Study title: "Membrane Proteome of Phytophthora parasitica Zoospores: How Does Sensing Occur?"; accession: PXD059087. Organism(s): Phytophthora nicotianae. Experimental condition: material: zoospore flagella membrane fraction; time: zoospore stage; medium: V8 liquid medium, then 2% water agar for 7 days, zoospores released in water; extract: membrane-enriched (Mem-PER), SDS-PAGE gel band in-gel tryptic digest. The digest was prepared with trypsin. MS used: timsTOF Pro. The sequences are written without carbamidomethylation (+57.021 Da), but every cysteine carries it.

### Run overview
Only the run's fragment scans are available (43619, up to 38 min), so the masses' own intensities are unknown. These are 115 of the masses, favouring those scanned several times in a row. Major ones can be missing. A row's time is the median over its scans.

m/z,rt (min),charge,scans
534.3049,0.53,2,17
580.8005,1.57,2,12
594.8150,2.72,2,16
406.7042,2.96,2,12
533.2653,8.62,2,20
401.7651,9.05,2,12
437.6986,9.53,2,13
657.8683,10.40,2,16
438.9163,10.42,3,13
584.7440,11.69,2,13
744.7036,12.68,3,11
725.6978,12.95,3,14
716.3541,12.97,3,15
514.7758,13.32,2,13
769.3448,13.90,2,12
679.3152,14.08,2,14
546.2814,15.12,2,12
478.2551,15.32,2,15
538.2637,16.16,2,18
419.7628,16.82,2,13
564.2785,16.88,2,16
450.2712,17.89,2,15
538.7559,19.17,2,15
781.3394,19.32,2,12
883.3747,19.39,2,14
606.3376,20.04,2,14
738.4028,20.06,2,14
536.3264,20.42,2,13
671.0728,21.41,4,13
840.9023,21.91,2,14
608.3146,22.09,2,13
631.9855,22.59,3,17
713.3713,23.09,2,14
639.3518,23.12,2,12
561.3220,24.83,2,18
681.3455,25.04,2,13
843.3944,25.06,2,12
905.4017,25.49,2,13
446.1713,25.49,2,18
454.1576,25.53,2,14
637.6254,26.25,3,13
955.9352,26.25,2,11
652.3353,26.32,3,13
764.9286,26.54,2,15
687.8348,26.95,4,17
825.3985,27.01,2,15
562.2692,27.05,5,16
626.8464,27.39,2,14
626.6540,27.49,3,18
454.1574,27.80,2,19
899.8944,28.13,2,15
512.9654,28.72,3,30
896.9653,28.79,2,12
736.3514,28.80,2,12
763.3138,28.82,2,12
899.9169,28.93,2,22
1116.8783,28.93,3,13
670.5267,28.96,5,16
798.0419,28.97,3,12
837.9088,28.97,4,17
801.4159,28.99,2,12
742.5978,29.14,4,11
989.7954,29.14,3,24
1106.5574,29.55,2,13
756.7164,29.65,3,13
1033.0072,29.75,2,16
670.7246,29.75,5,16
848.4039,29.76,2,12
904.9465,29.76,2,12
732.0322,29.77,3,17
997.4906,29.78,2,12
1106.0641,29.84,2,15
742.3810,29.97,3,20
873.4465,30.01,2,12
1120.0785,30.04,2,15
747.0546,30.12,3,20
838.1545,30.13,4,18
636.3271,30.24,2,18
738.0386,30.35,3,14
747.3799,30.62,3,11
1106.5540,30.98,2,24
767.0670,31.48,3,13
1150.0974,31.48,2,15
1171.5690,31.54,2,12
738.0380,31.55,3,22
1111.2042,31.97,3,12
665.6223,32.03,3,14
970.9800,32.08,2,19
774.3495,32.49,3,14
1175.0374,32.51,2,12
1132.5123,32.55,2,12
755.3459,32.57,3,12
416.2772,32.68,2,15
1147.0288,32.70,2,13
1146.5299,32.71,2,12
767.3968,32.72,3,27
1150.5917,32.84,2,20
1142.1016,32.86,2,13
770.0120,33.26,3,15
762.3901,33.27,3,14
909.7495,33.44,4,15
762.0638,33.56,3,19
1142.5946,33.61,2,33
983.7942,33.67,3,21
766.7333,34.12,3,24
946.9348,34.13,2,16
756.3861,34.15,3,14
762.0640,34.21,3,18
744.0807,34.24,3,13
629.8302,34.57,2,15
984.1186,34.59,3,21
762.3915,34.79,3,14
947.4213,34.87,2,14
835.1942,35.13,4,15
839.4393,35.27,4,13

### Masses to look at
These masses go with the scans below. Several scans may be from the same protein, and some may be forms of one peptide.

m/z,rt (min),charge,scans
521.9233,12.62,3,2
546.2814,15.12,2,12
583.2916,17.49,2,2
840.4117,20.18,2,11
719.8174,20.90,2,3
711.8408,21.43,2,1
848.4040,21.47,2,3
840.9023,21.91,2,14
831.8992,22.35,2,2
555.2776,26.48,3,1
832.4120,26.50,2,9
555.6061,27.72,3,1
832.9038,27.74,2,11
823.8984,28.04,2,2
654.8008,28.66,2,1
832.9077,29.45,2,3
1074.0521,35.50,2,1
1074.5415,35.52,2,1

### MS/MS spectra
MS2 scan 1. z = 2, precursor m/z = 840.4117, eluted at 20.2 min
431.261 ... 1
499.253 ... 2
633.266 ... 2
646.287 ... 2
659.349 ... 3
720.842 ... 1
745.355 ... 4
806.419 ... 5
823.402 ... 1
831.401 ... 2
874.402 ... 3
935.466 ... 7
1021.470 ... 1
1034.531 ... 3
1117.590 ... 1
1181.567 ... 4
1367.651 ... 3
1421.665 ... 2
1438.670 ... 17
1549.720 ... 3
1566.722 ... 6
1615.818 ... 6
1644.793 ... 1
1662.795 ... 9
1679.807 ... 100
Candidates, best first:
- IQAGEM[+15.9949]VEFNNGNIK (very strong)
Protein: ATP synthase subunit alpha (atp1, A0A222AK68)
Interpreted peaks: 431.261 (y4) | 659.349 (y6) | 806.419 (y7) | 935.466 (y8) | 1034.531 (y9) | 1181.567 (y10) | 1438.670 (y13) | 1566.722 (y14) | 499.253 (b5) | 646.287 (b6) | 745.355 (b7) | 874.402 (b8) | 1021.470 (b9) | 831.401 (p-H2O++) | 1679.807 (p)

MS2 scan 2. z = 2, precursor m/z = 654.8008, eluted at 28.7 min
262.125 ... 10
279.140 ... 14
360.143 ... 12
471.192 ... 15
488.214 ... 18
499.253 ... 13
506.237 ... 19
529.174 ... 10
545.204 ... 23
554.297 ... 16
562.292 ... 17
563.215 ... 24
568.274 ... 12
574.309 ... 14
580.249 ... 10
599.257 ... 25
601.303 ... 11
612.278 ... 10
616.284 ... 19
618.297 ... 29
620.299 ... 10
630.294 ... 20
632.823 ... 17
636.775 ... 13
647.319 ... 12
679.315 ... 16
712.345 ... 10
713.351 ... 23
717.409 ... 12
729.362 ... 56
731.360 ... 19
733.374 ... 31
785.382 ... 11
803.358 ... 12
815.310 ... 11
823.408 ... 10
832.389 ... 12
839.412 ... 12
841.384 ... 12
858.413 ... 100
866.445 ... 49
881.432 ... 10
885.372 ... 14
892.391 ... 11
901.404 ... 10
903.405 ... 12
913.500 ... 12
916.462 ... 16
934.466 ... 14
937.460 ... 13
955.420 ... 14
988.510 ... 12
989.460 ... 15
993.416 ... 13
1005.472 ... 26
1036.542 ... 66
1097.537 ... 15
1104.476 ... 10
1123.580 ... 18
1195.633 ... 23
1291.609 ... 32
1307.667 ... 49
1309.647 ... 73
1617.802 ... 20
Candidates, best first:
- IQAGEMVEFNNG (moderate)
Protein: ATP synthase subunit alpha (atp1, A0A222AK68), if the peptide is right
Interpreted peaks: 679.315 (y6) | 499.253 (b5) | 630.294 (b6) | 729.362 (b7) | 858.413 (b8) | 1005.472 (b9) | 563.215 (y5-NH3) | 612.278 (b6-H2O) | 712.345 (b7-NH3) | 841.384 (b8-NH3)

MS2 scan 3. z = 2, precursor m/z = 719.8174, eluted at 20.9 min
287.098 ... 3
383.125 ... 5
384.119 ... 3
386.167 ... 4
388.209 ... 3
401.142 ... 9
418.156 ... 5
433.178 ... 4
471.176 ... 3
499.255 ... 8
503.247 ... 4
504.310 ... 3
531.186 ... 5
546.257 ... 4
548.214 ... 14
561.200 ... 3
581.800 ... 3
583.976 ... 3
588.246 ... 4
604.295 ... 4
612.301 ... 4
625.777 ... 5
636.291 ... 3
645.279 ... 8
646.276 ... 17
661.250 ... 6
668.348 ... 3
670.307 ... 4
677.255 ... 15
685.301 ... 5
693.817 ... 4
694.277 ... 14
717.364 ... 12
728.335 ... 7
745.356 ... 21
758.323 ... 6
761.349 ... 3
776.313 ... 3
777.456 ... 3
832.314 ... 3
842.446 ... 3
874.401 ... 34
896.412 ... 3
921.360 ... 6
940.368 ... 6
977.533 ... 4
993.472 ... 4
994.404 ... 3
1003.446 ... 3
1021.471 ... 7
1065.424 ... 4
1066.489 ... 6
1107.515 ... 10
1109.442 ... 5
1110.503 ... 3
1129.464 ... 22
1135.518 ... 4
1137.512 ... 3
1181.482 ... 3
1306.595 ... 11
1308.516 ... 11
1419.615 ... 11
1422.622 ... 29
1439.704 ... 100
Compared with scan 1, this peptide measures about 241.19 Da lighter. Recurring here: scan 1's b5, b6, b7, b8 and b9. Moved by the same mass: scan 1's y8 to 694.277 (y6 here), y10 to 940.368 (y8 here).
Candidates, best first:
- IQAGEM[+15.9949]VEFNNGN (very strong)
Protein: ATP synthase subunit alpha (atp1, A0A222AK68)
Interpreted peaks: 694.277 (y6) | 940.368 (y8) | 499.255 (b5) | 646.276 (b6) | 745.356 (b7) | 874.401 (b8) | 1021.471 (b9) | 1135.518 (b10) | 1306.595 (b12) | 287.098 (y3-NH3) | 401.142 (y4-NH3) | 548.214 (y5-NH3) | 677.255 (y6-NH3) | 776.313 (y7-NH3) | 1109.442 (y10-NH3) | 1308.516 (y12-NH3) | 728.335 (b7-NH3) | 1003.446 (b9-H2O) | 717.364 (a7) | 993.472 (a9) | 1107.515 (a10) | 386.167 (int QAGE) | 433.178 (int GEM[+15.9949]V)

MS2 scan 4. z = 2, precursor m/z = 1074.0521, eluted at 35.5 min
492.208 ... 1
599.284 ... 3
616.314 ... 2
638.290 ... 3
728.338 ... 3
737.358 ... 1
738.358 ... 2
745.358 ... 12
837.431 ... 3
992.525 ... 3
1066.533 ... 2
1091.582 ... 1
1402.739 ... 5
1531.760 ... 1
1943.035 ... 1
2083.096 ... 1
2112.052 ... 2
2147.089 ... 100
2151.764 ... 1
Candidates, best first:
- GM[+15.9949]ALNLEPDVVGVVVFSNDR (strong)
Protein: ATP synthase subunit alpha (atp1, A0A222AK68)
Interpreted peaks: 638.290 (y5) | 737.358 (y6) | 992.525 (y9) | 1091.582 (y10) | 1402.739 (y13) | 1531.760 (y14) | 1943.035 (y18) | 616.314 (b6) | 745.358 (b7) | 599.284 (b6-NH3) | 728.338 (b7-NH3) | 2147.089 (p)

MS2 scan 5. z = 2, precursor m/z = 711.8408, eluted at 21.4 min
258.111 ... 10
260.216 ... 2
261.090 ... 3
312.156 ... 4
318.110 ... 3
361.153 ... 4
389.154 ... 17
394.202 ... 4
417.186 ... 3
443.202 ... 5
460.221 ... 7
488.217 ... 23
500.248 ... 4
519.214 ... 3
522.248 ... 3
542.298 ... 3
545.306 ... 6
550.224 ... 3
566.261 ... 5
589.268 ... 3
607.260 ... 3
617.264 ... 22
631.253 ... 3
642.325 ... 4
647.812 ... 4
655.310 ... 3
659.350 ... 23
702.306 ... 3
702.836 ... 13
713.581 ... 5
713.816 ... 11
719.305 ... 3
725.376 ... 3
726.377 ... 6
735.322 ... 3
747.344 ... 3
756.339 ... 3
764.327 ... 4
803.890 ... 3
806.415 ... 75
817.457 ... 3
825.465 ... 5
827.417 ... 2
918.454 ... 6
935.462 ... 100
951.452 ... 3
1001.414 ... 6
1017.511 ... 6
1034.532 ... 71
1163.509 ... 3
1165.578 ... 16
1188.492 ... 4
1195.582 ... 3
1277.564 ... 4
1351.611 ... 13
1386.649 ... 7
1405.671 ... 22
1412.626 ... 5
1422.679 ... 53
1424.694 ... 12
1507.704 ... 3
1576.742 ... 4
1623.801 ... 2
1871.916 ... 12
Relative to scan 1, this peptide measures about 257.14 Da lighter. Shared peaks include scan 1's y6, y7, y8 and y9. Shifted by that mass: that scan's b6 to 389.154 (b4 here), b7 to 488.217 (b5 here), b8 to 617.264 (b6 here), b9 to 764.327 (b7 here).
Candidates, best first:
- AGEMVEFNNGNIK (very strong)
Protein: ATP synthase subunit alpha (atp1, A0A222AK68)
Interpreted peaks: 545.306 (y5) | 659.350 (y6) | 806.415 (y7) | 935.462 (y8) | 1034.532 (y9) | 1165.578 (y10) | 647.812 (y11++) | 1351.611 (y12) | 258.111 (b3) | 389.154 (b4) | 488.217 (b5) | 617.264 (b6) | 764.327 (b7) | 642.325 (y6-NH3) | 1017.511 (y9-NH3) | 1277.564 (y11-NH3) | 361.153 (a4) | 460.221 (a5) | 589.268 (a6) | 702.836 (p-H2O++) | 1422.679 (p) | 261.090 (int EM)

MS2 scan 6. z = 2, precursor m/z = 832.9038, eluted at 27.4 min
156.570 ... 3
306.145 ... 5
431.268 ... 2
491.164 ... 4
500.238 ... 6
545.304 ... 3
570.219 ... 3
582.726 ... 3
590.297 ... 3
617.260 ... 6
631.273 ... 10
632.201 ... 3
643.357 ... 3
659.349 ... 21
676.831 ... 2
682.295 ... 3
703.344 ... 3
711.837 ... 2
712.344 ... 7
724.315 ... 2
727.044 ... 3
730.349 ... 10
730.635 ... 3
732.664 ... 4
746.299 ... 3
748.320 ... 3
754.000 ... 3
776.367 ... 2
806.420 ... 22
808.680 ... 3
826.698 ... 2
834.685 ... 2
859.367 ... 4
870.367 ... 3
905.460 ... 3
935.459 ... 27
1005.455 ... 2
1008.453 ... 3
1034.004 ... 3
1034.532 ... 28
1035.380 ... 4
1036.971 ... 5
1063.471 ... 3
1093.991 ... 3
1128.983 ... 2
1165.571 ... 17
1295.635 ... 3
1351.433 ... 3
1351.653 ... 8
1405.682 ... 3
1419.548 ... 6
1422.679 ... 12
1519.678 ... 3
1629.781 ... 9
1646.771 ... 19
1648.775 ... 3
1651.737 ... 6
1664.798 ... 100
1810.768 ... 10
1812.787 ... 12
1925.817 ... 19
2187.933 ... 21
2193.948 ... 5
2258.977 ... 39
Against scan 1, this peptide measures about 15.02 Da lighter. Shared peaks include that scan's y4, y6, y7, y8 and y9. Shifted by that mass: scan 1's b6 to 631.273, b7 to 730.349.
Candidates, best first:
- IQ[+0.9840]AGEMVEFNNGNIK (very strong)
Protein: ATP synthase subunit alpha (atp1, A0A222AK68)
Interpreted peaks: 431.268 (y4) | 545.304 (y5) | 659.349 (y6) | 806.420 (y7) | 935.459 (y8) | 1034.532 (y9) | 1165.571 (y10) | 1351.653 (y12) | 1422.679 (y13) | 711.837 (y13++) | 776.367 (y14++) | 500.238 (b5) | 631.273 (b6) | 730.349 (b7) | 712.344 (b7-H2O) | 1664.798 (p)

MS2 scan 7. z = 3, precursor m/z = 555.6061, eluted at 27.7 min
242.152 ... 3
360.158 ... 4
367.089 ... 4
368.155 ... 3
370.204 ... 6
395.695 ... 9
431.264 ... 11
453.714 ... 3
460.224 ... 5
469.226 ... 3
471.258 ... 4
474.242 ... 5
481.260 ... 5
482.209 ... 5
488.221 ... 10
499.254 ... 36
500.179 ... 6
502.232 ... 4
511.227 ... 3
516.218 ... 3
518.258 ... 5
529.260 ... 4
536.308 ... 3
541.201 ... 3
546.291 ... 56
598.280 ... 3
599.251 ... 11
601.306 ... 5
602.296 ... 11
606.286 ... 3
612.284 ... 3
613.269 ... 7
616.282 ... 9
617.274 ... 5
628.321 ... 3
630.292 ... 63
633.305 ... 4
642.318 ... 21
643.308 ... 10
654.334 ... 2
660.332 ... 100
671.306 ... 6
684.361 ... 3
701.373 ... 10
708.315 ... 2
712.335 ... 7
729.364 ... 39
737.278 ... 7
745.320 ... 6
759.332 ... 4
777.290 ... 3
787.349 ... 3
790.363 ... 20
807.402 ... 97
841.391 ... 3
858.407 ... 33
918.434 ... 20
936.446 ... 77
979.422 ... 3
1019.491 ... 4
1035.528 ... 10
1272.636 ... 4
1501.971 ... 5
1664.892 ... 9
Candidates, best first:
- IQAGEMVEFNN[+0.9840]GNIK (strong)
Protein: ATP synthase subunit alpha (atp1, A0A222AK68)
Interpreted peaks: 431.264 (y4) | 546.291 (y5) | 660.332 (y6) | 807.402 (y7) | 936.446 (y8) | 1035.528 (y9) | 518.258 (y9++) | 712.335 (y13++) | 242.152 (b2) | 499.254 (b5) | 630.292 (b6) | 729.364 (b7) | 858.407 (b8) | 529.260 (y5-NH3) | 643.308 (y6-NH3) | 395.695 (y7-NH3++) | 918.434 (y8-H2O) | 612.284 (b6-H2O) | 613.269 (b6-NH3) | 841.391 (b8-NH3) | 471.258 (a5) | 602.296 (a6) | 701.373 (a7) | 360.158 (int EMV)

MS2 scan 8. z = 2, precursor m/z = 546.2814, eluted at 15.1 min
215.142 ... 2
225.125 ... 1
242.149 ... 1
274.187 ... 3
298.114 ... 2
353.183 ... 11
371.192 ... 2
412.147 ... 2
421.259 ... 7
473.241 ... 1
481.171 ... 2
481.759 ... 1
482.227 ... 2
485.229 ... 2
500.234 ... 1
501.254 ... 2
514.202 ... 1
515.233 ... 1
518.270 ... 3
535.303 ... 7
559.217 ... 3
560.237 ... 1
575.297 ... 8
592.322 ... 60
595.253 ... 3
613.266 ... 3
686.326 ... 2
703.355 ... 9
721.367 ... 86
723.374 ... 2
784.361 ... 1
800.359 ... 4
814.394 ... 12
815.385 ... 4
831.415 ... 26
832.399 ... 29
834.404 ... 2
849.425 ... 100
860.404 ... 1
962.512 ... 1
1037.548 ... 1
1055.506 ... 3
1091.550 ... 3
Candidates, best first:
- EIQEGNFVR (very strong)
Protein: ATP synthase subunit alpha (atp1, A0A222AK68)
Interpreted peaks: 274.187 (y2) | 421.259 (y3) | 535.303 (y4) | 592.322 (y5) | 721.367 (y6) | 849.425 (y7) | 962.512 (y8) | 481.759 (y8++) | 371.192 (b3) | 500.234 (b4) | 518.270 (y4-NH3) | 575.297 (y5-NH3) | 703.355 (y6-H2O) | 831.415 (y7-H2O) | 832.399 (y7-NH3) | 473.241 (y8-NH3++) | 225.125 (b2-H2O) | 353.183 (b3-H2O) | 482.227 (b4-H2O) | 800.359 (b7-H2O) | 215.142 (a2) | 1091.550 (p) | 242.149 (int IQ)

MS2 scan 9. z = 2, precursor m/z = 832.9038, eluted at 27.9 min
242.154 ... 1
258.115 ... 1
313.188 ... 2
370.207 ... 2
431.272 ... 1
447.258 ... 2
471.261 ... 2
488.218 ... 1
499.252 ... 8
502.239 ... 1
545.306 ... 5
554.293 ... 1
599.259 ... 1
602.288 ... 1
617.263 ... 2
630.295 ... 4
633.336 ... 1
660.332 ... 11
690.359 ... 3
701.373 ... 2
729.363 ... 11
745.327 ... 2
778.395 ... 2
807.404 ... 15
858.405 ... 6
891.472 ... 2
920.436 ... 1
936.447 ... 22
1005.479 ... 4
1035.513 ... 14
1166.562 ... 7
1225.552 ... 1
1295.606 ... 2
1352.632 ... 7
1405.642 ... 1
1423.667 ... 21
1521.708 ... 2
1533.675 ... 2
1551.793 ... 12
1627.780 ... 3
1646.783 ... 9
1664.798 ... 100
Same neutral mass as scan 7, in a different charge state and at about the same time. A modification may sit on another residue here, which would move the fragments between the two sites. Shared peaks include scan 7's b6, b7, b8, y4, y6, y7, y8 and y9.
Candidates, best first:
- IQAGEMVEFN[+0.9840]NGNIK (strong)
- IQAGEMVEFNN[+0.9840]GNIK (very weak)
The site of the modification is ambiguous.
Protein: ATP synthase subunit alpha (atp1, A0A222AK68)
Interpreted peaks (top candidate): 431.272 (y4) | 545.306 (y5) | 660.332 (y6) | 807.404 (y7) | 936.447 (y8) | 1035.513 (y9) | 1166.562 (y10) | 1295.606 (y11) | 1352.632 (y12) | 1423.667 (y13) | 242.154 (b2) | 313.188 (b3) | 370.207 (b4) | 499.252 (b5) | 630.295 (b6) | 729.363 (b7) | 858.405 (b8) | 1005.479 (b9) | 1405.642 (y13-H2O) | 471.261 (a5) | 701.373 (a7) | 1664.798 (p)

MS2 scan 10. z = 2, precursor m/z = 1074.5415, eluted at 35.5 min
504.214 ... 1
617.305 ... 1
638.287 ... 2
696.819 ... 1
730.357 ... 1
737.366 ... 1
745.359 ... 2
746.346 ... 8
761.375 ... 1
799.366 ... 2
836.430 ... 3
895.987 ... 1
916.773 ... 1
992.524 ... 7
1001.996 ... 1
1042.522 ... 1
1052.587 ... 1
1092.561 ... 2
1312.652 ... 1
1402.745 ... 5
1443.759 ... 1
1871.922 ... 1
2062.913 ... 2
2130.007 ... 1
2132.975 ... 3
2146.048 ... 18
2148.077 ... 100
Against scan 4, the neutral mass is about 0.98 Da heavier. The peaks in common include that scan's y5, y6, y9 and y13. Shifted by that mass: that scan's b6 to 617.305, b7 to 746.346.
Candidates, best first:
- GM[+15.9949]ALN[+0.9840]LEPDVVGVVVFSNDR (strong)
Protein: ATP synthase subunit alpha (atp1, A0A222AK68)
Interpreted peaks: 638.287 (y5) | 737.366 (y6) | 836.430 (y7) | 992.524 (y9) | 1402.745 (y13) | 504.214 (b5) | 617.305 (b6) | 746.346 (b7) | 1312.652 (b13) | 1092.561 (b11-CH4SO) | 2148.077 (p)

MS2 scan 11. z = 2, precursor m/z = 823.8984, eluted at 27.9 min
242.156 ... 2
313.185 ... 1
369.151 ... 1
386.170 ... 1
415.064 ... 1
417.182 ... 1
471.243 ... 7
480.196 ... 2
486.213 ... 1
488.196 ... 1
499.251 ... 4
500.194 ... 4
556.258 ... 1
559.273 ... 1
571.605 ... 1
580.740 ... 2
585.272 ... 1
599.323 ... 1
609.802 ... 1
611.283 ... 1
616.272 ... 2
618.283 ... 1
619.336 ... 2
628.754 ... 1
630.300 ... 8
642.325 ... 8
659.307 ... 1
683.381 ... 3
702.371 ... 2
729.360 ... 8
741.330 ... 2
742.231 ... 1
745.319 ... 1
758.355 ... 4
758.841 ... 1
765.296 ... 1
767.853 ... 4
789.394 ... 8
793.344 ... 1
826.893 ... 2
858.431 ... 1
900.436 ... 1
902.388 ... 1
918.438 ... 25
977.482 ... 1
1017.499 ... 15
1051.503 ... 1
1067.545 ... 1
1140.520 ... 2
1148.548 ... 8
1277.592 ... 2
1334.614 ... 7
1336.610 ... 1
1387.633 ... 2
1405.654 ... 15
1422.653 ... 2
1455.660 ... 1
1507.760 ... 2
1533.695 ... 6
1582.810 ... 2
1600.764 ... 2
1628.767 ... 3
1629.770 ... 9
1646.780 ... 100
Candidates, best first:
- IQAGEMVEFN[-17.0265]NGNIK (very weak)
- IQAGEMVEFNN[-17.0265]GNIK (very weak)
- IQAGEMVEFNNGN[-17.0265]IK (very weak)
The site of the modification is ambiguous.
Protein: ATP synthase subunit alpha (atp1, A0A222AK68), if the peptide is right
Interpreted peaks (top candidate): 642.325 (y6) | 789.394 (y7) | 918.438 (y8) | 1017.499 (y9) | 1148.548 (y10) | 1277.592 (y11) | 1334.614 (y12) | 1405.654 (y13) | 1533.695 (y14) | 242.156 (b2) | 313.185 (b3) | 499.251 (b5) | 630.300 (b6) | 729.360 (b7) | 900.436 (y8-H2O) | 659.307 (y12-NH3++) | 1387.633 (y13-H2O) | 758.355 (y14-H2O++) | 758.841 (y14-NH3++) | 386.170 (int QAGE) | 417.182 (int GEMV)

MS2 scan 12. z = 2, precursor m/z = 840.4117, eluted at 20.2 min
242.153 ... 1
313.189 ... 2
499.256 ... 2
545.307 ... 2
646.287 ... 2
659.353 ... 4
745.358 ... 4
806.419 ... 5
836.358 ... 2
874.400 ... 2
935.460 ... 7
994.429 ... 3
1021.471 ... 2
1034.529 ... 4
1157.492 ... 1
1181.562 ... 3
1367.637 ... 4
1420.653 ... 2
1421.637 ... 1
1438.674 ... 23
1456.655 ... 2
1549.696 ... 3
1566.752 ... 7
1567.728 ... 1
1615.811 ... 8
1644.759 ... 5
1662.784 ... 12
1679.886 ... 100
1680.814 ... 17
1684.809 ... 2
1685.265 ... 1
The same precursor as scan 1 and at about the same time. Recurring here: scan 1's b9, y6, y7, y8, y9, y10, y13 and y14.
Candidates, best first:
- IQAGEM[+15.9949]VEFNNGNIK (very strong)
Protein: ATP synthase subunit alpha (atp1, A0A222AK68)
Interpreted peaks: 545.307 (y5) | 659.353 (y6) | 806.419 (y7) | 935.460 (y8) | 1034.529 (y9) | 1181.562 (y10) | 1367.637 (y12) | 1438.674 (y13) | 1566.752 (y14) | 242.153 (b2) | 313.189 (b3) | 499.256 (b5) | 646.287 (b6) | 745.358 (b7) | 874.400 (b8) | 1021.471 (b9) | 1420.653 (y13-H2O) | 1421.637 (y13-NH3) | 1549.696 (y14-NH3)

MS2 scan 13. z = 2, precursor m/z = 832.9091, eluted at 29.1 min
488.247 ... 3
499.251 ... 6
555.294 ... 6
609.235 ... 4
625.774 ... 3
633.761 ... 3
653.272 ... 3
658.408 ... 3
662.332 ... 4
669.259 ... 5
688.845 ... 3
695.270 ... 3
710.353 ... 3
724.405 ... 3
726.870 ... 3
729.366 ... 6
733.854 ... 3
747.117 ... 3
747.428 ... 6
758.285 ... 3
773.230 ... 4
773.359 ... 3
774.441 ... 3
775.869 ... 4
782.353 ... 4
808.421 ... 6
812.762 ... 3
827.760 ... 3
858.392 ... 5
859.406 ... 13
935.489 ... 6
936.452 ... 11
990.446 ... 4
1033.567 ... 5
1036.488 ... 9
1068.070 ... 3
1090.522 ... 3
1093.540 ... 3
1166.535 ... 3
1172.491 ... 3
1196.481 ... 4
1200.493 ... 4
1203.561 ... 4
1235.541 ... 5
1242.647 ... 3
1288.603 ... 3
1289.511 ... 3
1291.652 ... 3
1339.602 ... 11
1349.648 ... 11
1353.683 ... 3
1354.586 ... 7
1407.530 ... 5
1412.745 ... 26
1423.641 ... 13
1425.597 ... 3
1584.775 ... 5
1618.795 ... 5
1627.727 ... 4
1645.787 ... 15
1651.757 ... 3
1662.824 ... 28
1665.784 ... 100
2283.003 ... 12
Candidates, best first: not identified

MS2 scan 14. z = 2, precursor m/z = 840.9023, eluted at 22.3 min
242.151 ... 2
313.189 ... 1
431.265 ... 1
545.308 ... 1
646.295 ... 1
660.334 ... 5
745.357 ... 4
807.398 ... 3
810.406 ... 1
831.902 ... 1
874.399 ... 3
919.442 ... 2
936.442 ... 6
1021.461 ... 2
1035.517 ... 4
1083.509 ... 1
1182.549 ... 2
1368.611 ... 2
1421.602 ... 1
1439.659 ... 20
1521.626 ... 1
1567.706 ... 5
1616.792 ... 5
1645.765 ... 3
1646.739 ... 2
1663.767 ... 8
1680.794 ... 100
Against scan 1, the neutral mass is about 0.98 Da heavier. Shared peaks include that scan's b6, b7, b8, b9 and y4. Shifted by that mass: that scan's y6 to 660.334, y7 to 807.398, y8 to 936.442, y9 to 1035.517, y10 to 1182.549.
Candidates, best first:
- IQAGEM[+15.9949]VEFN[+0.9840]NGNIK (moderate)
- IQAGEM[+15.9949]VEFNN[+0.9840]GNIK (very weak)
The site of the modification is ambiguous.
Protein: ATP synthase subunit alpha (atp1, A0A222AK68)
Interpreted peaks (top candidate): 431.265 (y4) | 545.308 (y5) | 660.334 (y6) | 807.398 (y7) | 936.442 (y8) | 1035.517 (y9) | 1182.549 (y10) | 1368.611 (y12) | 1439.659 (y13) | 1567.706 (y14) | 242.151 (b2) | 313.189 (b3) | 646.295 (b6) | 745.357 (b7) | 874.399 (b8) | 1021.461 (b9) | 1421.602 (b13) | 810.406 (b8-CH4SO) | 831.902 (p-H2O++) | 1680.794 (p)

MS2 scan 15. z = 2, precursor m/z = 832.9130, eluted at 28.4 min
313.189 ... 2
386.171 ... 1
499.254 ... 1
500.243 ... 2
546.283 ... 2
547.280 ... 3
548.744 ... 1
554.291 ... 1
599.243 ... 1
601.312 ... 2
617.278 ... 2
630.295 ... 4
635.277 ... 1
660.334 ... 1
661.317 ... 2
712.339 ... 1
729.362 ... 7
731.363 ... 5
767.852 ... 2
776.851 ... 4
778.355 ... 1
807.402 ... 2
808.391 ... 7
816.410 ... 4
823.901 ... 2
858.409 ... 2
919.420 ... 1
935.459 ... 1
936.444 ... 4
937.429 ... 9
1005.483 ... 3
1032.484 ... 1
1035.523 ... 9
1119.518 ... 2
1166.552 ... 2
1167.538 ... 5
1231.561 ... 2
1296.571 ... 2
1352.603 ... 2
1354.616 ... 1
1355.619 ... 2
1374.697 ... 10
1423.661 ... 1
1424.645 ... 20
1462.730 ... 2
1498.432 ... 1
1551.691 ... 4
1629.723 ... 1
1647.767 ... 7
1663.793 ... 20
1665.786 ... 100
The same neutral mass as scan 7, in a different charge state. Recurring here: that scan's b7, b8, y5, y6, y7, y8, y9 and y13++.
Candidates, best first:
- IQAGEMVEFNN[+0.9840]GNIK (moderate)
- IQAGEMVEFNNGN[+0.9840]IK (very weak)
The site of the modification is ambiguous.
Protein: ATP synthase subunit alpha (atp1, A0A222AK68)
Interpreted peaks (top candidate): 546.283 (y5) | 660.334 (y6) | 807.402 (y7) | 936.444 (y8) | 1035.523 (y9) | 1166.552 (y10) | 1352.603 (y12) | 1423.661 (y13) | 712.339 (y13++) | 313.189 (b3) | 499.254 (b5) | 630.295 (b6) | 729.362 (b7) | 858.409 (b8) | 1005.483 (b9) | 1119.518 (b10) | 919.420 (y8-NH3) | 767.852 (y14-NH3++) | 823.901 (p-H2O++) | 386.171 (int QAGE)

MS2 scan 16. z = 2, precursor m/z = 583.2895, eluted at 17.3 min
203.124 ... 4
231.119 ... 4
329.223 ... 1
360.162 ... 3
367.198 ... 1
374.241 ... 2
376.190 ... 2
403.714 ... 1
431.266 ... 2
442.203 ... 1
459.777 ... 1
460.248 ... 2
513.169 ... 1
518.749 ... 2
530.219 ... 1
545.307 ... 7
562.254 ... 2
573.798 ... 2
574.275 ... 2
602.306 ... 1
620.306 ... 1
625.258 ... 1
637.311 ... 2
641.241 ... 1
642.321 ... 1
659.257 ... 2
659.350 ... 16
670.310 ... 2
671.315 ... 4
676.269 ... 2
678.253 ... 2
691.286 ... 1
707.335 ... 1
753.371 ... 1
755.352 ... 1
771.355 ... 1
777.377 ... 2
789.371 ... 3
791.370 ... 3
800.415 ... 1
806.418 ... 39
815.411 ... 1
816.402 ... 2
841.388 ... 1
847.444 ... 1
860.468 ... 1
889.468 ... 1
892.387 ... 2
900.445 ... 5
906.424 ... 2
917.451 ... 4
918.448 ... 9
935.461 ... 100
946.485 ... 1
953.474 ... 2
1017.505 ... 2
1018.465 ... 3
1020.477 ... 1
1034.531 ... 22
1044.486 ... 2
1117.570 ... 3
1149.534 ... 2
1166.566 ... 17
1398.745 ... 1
Against scan 5, the neutral mass is about 257.10 Da lighter. Shared peaks include that scan's y5, y6, y7, y8 and y9. Shifted by that mass: that scan's b5 to 231.119 (b2 here), b6 to 360.162 (b3 here).
Candidates, best first:
- MVEFNNGNIK (very strong)
Protein: ATP synthase subunit alpha (atp1, A0A222AK68)
Interpreted peaks: 374.241 (y3) | 431.266 (y4) | 545.307 (y5) | 659.350 (y6) | 806.418 (y7) | 403.714 (y7++) | 935.461 (y8) | 1034.531 (y9) | 231.119 (b2) | 360.162 (b3) | 642.321 (y6-NH3) | 917.451 (y8-H2O) | 1017.505 (y9-NH3) | 203.124 (a2) | 376.190 (int VEF)

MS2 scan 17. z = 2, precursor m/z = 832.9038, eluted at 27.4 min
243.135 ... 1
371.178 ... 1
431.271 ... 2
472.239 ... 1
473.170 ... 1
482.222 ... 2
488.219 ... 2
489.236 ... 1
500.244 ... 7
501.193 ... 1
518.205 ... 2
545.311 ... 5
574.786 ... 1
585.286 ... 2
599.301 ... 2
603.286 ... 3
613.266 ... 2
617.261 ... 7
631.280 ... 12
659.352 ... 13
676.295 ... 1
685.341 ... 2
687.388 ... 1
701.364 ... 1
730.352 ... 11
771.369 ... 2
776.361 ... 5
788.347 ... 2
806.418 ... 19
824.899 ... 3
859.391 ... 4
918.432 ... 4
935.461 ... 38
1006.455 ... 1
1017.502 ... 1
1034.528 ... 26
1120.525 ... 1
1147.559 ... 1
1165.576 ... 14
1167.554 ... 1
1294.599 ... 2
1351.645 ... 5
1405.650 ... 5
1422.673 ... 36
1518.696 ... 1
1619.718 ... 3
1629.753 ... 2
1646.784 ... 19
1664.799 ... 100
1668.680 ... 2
The same precursor as scan 6 and at about the same time. Shared peaks include scan 6's y6, y7, y8, y9, y10, y12, y13 and y14++.
Candidates, best first:
- IQ[+0.9840]AGEMVEFNNGNIK (very strong)
Protein: ATP synthase subunit alpha (atp1, A0A222AK68)
Interpreted peaks: 545.311 (y5) | 659.352 (y6) | 806.418 (y7) | 935.461 (y8) | 1034.528 (y9) | 1165.576 (y10) | 1294.599 (y11) | 1351.645 (y12) | 1422.673 (y13) | 776.361 (y14++) | 243.135 (b2) | 500.244 (b5) | 631.280 (b6) | 730.352 (b7) | 859.391 (b8) | 1006.455 (b9) | 1518.696 (b14) | 918.432 (y8-NH3) | 1017.502 (y9-NH3) | 1147.559 (y10-H2O) | 1405.650 (y13-NH3) | 482.222 (b5-H2O) | 613.266 (b6-H2O) | 472.239 (a5) | 603.286 (a6) | 1664.799 (p)

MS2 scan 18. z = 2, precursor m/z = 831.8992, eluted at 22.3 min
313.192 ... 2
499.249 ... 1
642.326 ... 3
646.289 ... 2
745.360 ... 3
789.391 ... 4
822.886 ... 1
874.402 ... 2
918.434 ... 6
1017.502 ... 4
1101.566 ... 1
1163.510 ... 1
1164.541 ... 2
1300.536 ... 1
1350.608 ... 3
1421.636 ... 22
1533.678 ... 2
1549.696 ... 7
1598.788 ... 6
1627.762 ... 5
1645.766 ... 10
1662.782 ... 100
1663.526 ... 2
Candidates, best first:
- IQAGEM[+15.9949]VEFN[-17.0265]NGNIK (very weak)
- IQAGEM[+15.9949]VEFNN[-17.0265]GNIK (very weak)
- IQAGEM[+15.9949]VEFNNGN[-17.0265]IK (very weak)
The site of the modification is ambiguous.
Protein: ATP synthase subunit alpha (atp1, A0A222AK68), if the peptide is right
Interpreted peaks (top candidate): 642.326 (y6) | 789.391 (y7) | 918.434 (y8) | 1017.502 (y9) | 1164.541 (y10) | 1350.608 (y12) | 1421.636 (y13) | 1549.696 (y14) | 313.192 (b3) | 499.249 (b5) | 646.289 (b6) | 745.360 (b7) | 874.402 (b8) | 822.886 (p-H2O++) | 1662.782 (p)

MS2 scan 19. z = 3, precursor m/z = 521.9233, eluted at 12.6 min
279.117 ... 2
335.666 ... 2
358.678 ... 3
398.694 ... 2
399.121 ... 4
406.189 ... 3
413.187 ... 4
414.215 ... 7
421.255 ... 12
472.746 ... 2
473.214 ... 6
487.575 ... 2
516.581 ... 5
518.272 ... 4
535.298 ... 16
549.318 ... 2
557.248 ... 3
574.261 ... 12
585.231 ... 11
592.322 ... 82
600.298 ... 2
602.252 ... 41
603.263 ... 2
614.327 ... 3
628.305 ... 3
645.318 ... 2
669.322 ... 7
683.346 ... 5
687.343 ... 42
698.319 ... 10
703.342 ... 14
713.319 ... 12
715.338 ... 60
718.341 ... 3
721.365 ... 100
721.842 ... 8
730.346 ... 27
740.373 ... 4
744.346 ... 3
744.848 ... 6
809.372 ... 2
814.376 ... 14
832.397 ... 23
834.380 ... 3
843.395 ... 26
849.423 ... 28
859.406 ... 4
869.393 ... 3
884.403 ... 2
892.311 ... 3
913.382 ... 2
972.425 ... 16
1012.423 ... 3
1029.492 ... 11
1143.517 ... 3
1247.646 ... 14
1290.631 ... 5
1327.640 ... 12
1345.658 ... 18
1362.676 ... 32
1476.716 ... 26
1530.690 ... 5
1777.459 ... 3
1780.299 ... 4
Compared with scan 8, this peptide measures about 472.20 Da heavier. Shared peaks include that scan's y3, y4, y5, y6 and y7. Shifted by that mass: that scan's b3 to 843.395 (b7 here), b4 to 972.425 (b8 here).
Candidates, best first:
- SNDREIQEGNFVR (very strong)
Protein: ATP synthase subunit alpha (atp1, A0A222AK68)
Interpreted peaks: 421.255 (y3) | 535.298 (y4) | 592.322 (y5) | 721.365 (y6) | 849.423 (y7) | 1247.646 (y10) | 1362.676 (y11) | 1476.716 (y12) | 473.214 (b4) | 602.252 (b5) | 715.338 (b6) | 843.395 (b7) | 972.425 (b8) | 1143.517 (b10) | 518.272 (y4-NH3) | 832.397 (y7-NH3) | 472.746 (y8-H2O++) | 1345.658 (y11-NH3) | 730.346 (y12-NH3++) | 585.231 (b5-NH3) | 698.319 (b6-NH3) | 1012.423 (b9-NH3) | 574.261 (a5) | 687.343 (a6)

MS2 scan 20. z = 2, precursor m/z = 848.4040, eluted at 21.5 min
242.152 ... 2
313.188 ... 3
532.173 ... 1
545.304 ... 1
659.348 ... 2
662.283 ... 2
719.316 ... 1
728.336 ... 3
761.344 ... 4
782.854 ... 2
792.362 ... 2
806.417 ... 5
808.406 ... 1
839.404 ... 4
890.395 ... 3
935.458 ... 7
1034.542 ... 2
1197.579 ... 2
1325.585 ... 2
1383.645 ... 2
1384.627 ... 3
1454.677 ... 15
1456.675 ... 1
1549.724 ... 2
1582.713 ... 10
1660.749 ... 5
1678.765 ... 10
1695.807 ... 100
Relative to scan 1, the neutral mass is about 15.98 Da heavier. The peaks in common include scan 1's y6, y7, y8 and y9. Shifted by that mass: scan 1's b6 to 662.283, b7 to 761.344, b8 to 890.395, y13 to 1454.677, y14 to 1582.713.
Candidates, best first:
- IQAGEM[+31.9898]VEFNNGNIK (strong)
Protein: ATP synthase subunit alpha (atp1, A0A222AK68)
Interpreted peaks: 545.304 (y5) | 659.348 (y6) | 806.417 (y7) | 935.458 (y8) | 1034.542 (y9) | 1197.579 (y10) | 1383.645 (y12) | 1454.677 (y13) | 1582.713 (y14) | 242.152 (b2) | 313.188 (b3) | 662.283 (b6) | 761.344 (b7) | 890.395 (b8) | 1549.724 (b14) | 719.316 (y13-NH3++) | 782.854 (y14-H2O++) | 839.404 (p-H2O++) | 1695.807 (p)

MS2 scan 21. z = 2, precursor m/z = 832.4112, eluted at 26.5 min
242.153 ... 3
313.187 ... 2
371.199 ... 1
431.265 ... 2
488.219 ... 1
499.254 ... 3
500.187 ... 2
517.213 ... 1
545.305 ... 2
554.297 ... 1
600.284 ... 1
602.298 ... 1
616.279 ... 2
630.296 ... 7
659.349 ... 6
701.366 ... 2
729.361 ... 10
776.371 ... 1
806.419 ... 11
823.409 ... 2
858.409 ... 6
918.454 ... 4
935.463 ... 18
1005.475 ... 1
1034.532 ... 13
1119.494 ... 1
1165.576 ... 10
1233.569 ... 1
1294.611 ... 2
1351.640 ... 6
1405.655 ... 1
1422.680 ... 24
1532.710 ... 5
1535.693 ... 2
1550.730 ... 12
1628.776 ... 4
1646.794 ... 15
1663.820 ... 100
Against scan 6, this peptide measures about 0.99 Da lighter. Shared peaks include scan 6's y5, y6, y7, y8, y9, y10, y12 and y13. Shifted by that mass: that scan's b5 to 499.254, b6 to 630.296, b7 to 729.361.
Candidates, best first:
- IQAGEMVEFNNGNIK (very strong)
Protein: ATP synthase subunit alpha (atp1, A0A222AK68)
Interpreted peaks: 431.265 (y4) | 545.305 (y5) | 659.349 (y6) | 806.419 (y7) | 935.463 (y8) | 1034.532 (y9) | 1165.576 (y10) | 1294.611 (y11) | 1351.640 (y12) | 1422.680 (y13) | 1550.730 (y14) | 242.153 (b2) | 313.187 (b3) | 499.254 (b5) | 630.296 (b6) | 729.361 (b7) | 858.409 (b8) | 1005.475 (b9) | 1233.569 (b11) | 1405.655 (y13-NH3) | 1532.710 (y14-H2O) | 602.298 (a6) | 701.366 (a7) | 823.409 (p-H2O++) | 1663.820 (p)

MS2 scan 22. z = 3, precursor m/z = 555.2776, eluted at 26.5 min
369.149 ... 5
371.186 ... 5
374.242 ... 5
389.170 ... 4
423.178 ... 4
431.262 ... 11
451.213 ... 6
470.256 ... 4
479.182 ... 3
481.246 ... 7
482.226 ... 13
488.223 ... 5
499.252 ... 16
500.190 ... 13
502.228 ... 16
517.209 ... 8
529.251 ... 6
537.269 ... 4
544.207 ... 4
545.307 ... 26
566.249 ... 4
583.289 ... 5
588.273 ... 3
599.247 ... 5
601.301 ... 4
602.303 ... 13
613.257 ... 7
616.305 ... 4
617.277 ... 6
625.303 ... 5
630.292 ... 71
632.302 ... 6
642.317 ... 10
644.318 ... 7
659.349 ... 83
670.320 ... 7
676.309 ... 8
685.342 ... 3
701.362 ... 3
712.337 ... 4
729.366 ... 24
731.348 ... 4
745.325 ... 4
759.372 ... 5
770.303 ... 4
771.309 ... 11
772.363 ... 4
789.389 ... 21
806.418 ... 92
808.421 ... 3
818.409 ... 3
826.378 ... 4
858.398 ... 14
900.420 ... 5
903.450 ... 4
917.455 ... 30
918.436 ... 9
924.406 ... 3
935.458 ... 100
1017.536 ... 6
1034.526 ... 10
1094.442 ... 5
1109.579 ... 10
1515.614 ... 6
The same neutral mass as scan 21, in a different charge state and at about the same time. The peaks in common include scan 21's b7, b8, y4, y5, y6, y7, y8 and y9.
Candidates, best first:
- IQAGEMVEFNNGNIK (very strong)
Protein: ATP synthase subunit alpha (atp1, A0A222AK68)
Interpreted peaks: 374.242 (y3) | 431.262 (y4) | 545.307 (y5) | 659.349 (y6) | 806.418 (y7) | 935.458 (y8) | 1034.526 (y9) | 583.289 (y10++) | 451.213 (y12+++) | 499.252 (b5) | 630.292 (b6) | 729.366 (b7) | 858.398 (b8) | 642.317 (y6-NH3) | 789.389 (y7-NH3) | 917.455 (y8-H2O) | 918.436 (y8-NH3) | 481.246 (b5-H2O) | 482.226 (b5-NH3) | 712.337 (b7-NH3) | 701.362 (a7)

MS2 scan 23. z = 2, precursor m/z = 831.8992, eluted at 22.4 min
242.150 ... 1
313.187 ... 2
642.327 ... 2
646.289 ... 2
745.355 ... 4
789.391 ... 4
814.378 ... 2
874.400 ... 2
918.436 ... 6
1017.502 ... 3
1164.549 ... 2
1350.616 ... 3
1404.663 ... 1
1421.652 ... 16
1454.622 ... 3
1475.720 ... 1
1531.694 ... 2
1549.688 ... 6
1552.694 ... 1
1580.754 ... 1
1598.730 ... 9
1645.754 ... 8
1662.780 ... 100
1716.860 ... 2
Candidates, best first:
- IQAGEM[+15.9949]VEFN[-17.0265]NGNIK (very weak)
- IQAGEM[+15.9949]VEFNN[-17.0265]GNIK (very weak)
- IQAGEM[+15.9949]VEFNNGN[-17.0265]IK (very weak)
The site of the modification is ambiguous.
Protein: ATP synthase subunit alpha (atp1, A0A222AK68), if the peptide is right
Interpreted peaks (top candidate): 642.327 (y6) | 789.391 (y7) | 918.436 (y8) | 1017.502 (y9) | 1164.549 (y10) | 1350.616 (y12) | 1421.652 (y13) | 1549.688 (y14) | 242.150 (b2) | 313.187 (b3) | 646.289 (b6) | 745.355 (b7) | 874.400 (b8) | 1531.694 (y14-H2O) | 1662.780 (p)

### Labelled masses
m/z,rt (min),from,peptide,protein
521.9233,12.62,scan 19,SNDREIQEGNFVR,atp1
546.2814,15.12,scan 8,EIQEGNFVR,atp1
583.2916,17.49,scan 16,MVEFNNGNIK,atp1
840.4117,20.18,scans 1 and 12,IQAGEM[+15.9949]VEFNNGNIK,atp1
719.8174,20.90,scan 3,IQAGEM[+15.9949]VEFNNGN,atp1
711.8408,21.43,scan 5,AGEMVEFNNGNIK,atp1
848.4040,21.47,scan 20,IQAGEM[+31.9898]VEFNNGNIK,atp1
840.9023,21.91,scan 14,IQAGEM[+15.9949]VEFN[+0.9840]NGNIK (site uncertain),atp1
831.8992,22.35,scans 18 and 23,IQAGEM[+15.9949]VEFN[-17.0265]NGNIK (only a guess),"atp1, if the peptide is right"
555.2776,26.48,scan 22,IQAGEMVEFNNGNIK,atp1
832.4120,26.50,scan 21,IQAGEMVEFNNGNIK,atp1
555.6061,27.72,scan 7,IQAGEMVEFNN[+0.9840]GNIK,atp1
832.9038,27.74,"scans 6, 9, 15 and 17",IQ[+0.9840]AGEMVEFNNGNIK,atp1
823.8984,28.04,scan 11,IQAGEMVEFN[-17.0265]NGNIK (only a guess),"atp1, if the peptide is right"
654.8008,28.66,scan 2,IQAGEMVEFNNG (uncertain),"atp1, if the peptide is right"
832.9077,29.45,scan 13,unassigned,-
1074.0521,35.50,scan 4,GM[+15.9949]ALNLEPDVVGVVVFSNDR,atp1
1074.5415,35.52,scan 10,GM[+15.9949]ALN[+0.9840]LEPDVVGVVVFSNDR,atp1

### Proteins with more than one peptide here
- Scans 1, 3, 4, 5, 6, 7, 8, 9, 10, 12, 14, 15, 16, 17, 19, 20, 21 and 22: 7 peptides of ATP synthase subunit alpha (atp1, A0A222AK68). These scans cover residues 44-87 of its 509 residues. Scans 2, 11, 18 and 23 may belong here too.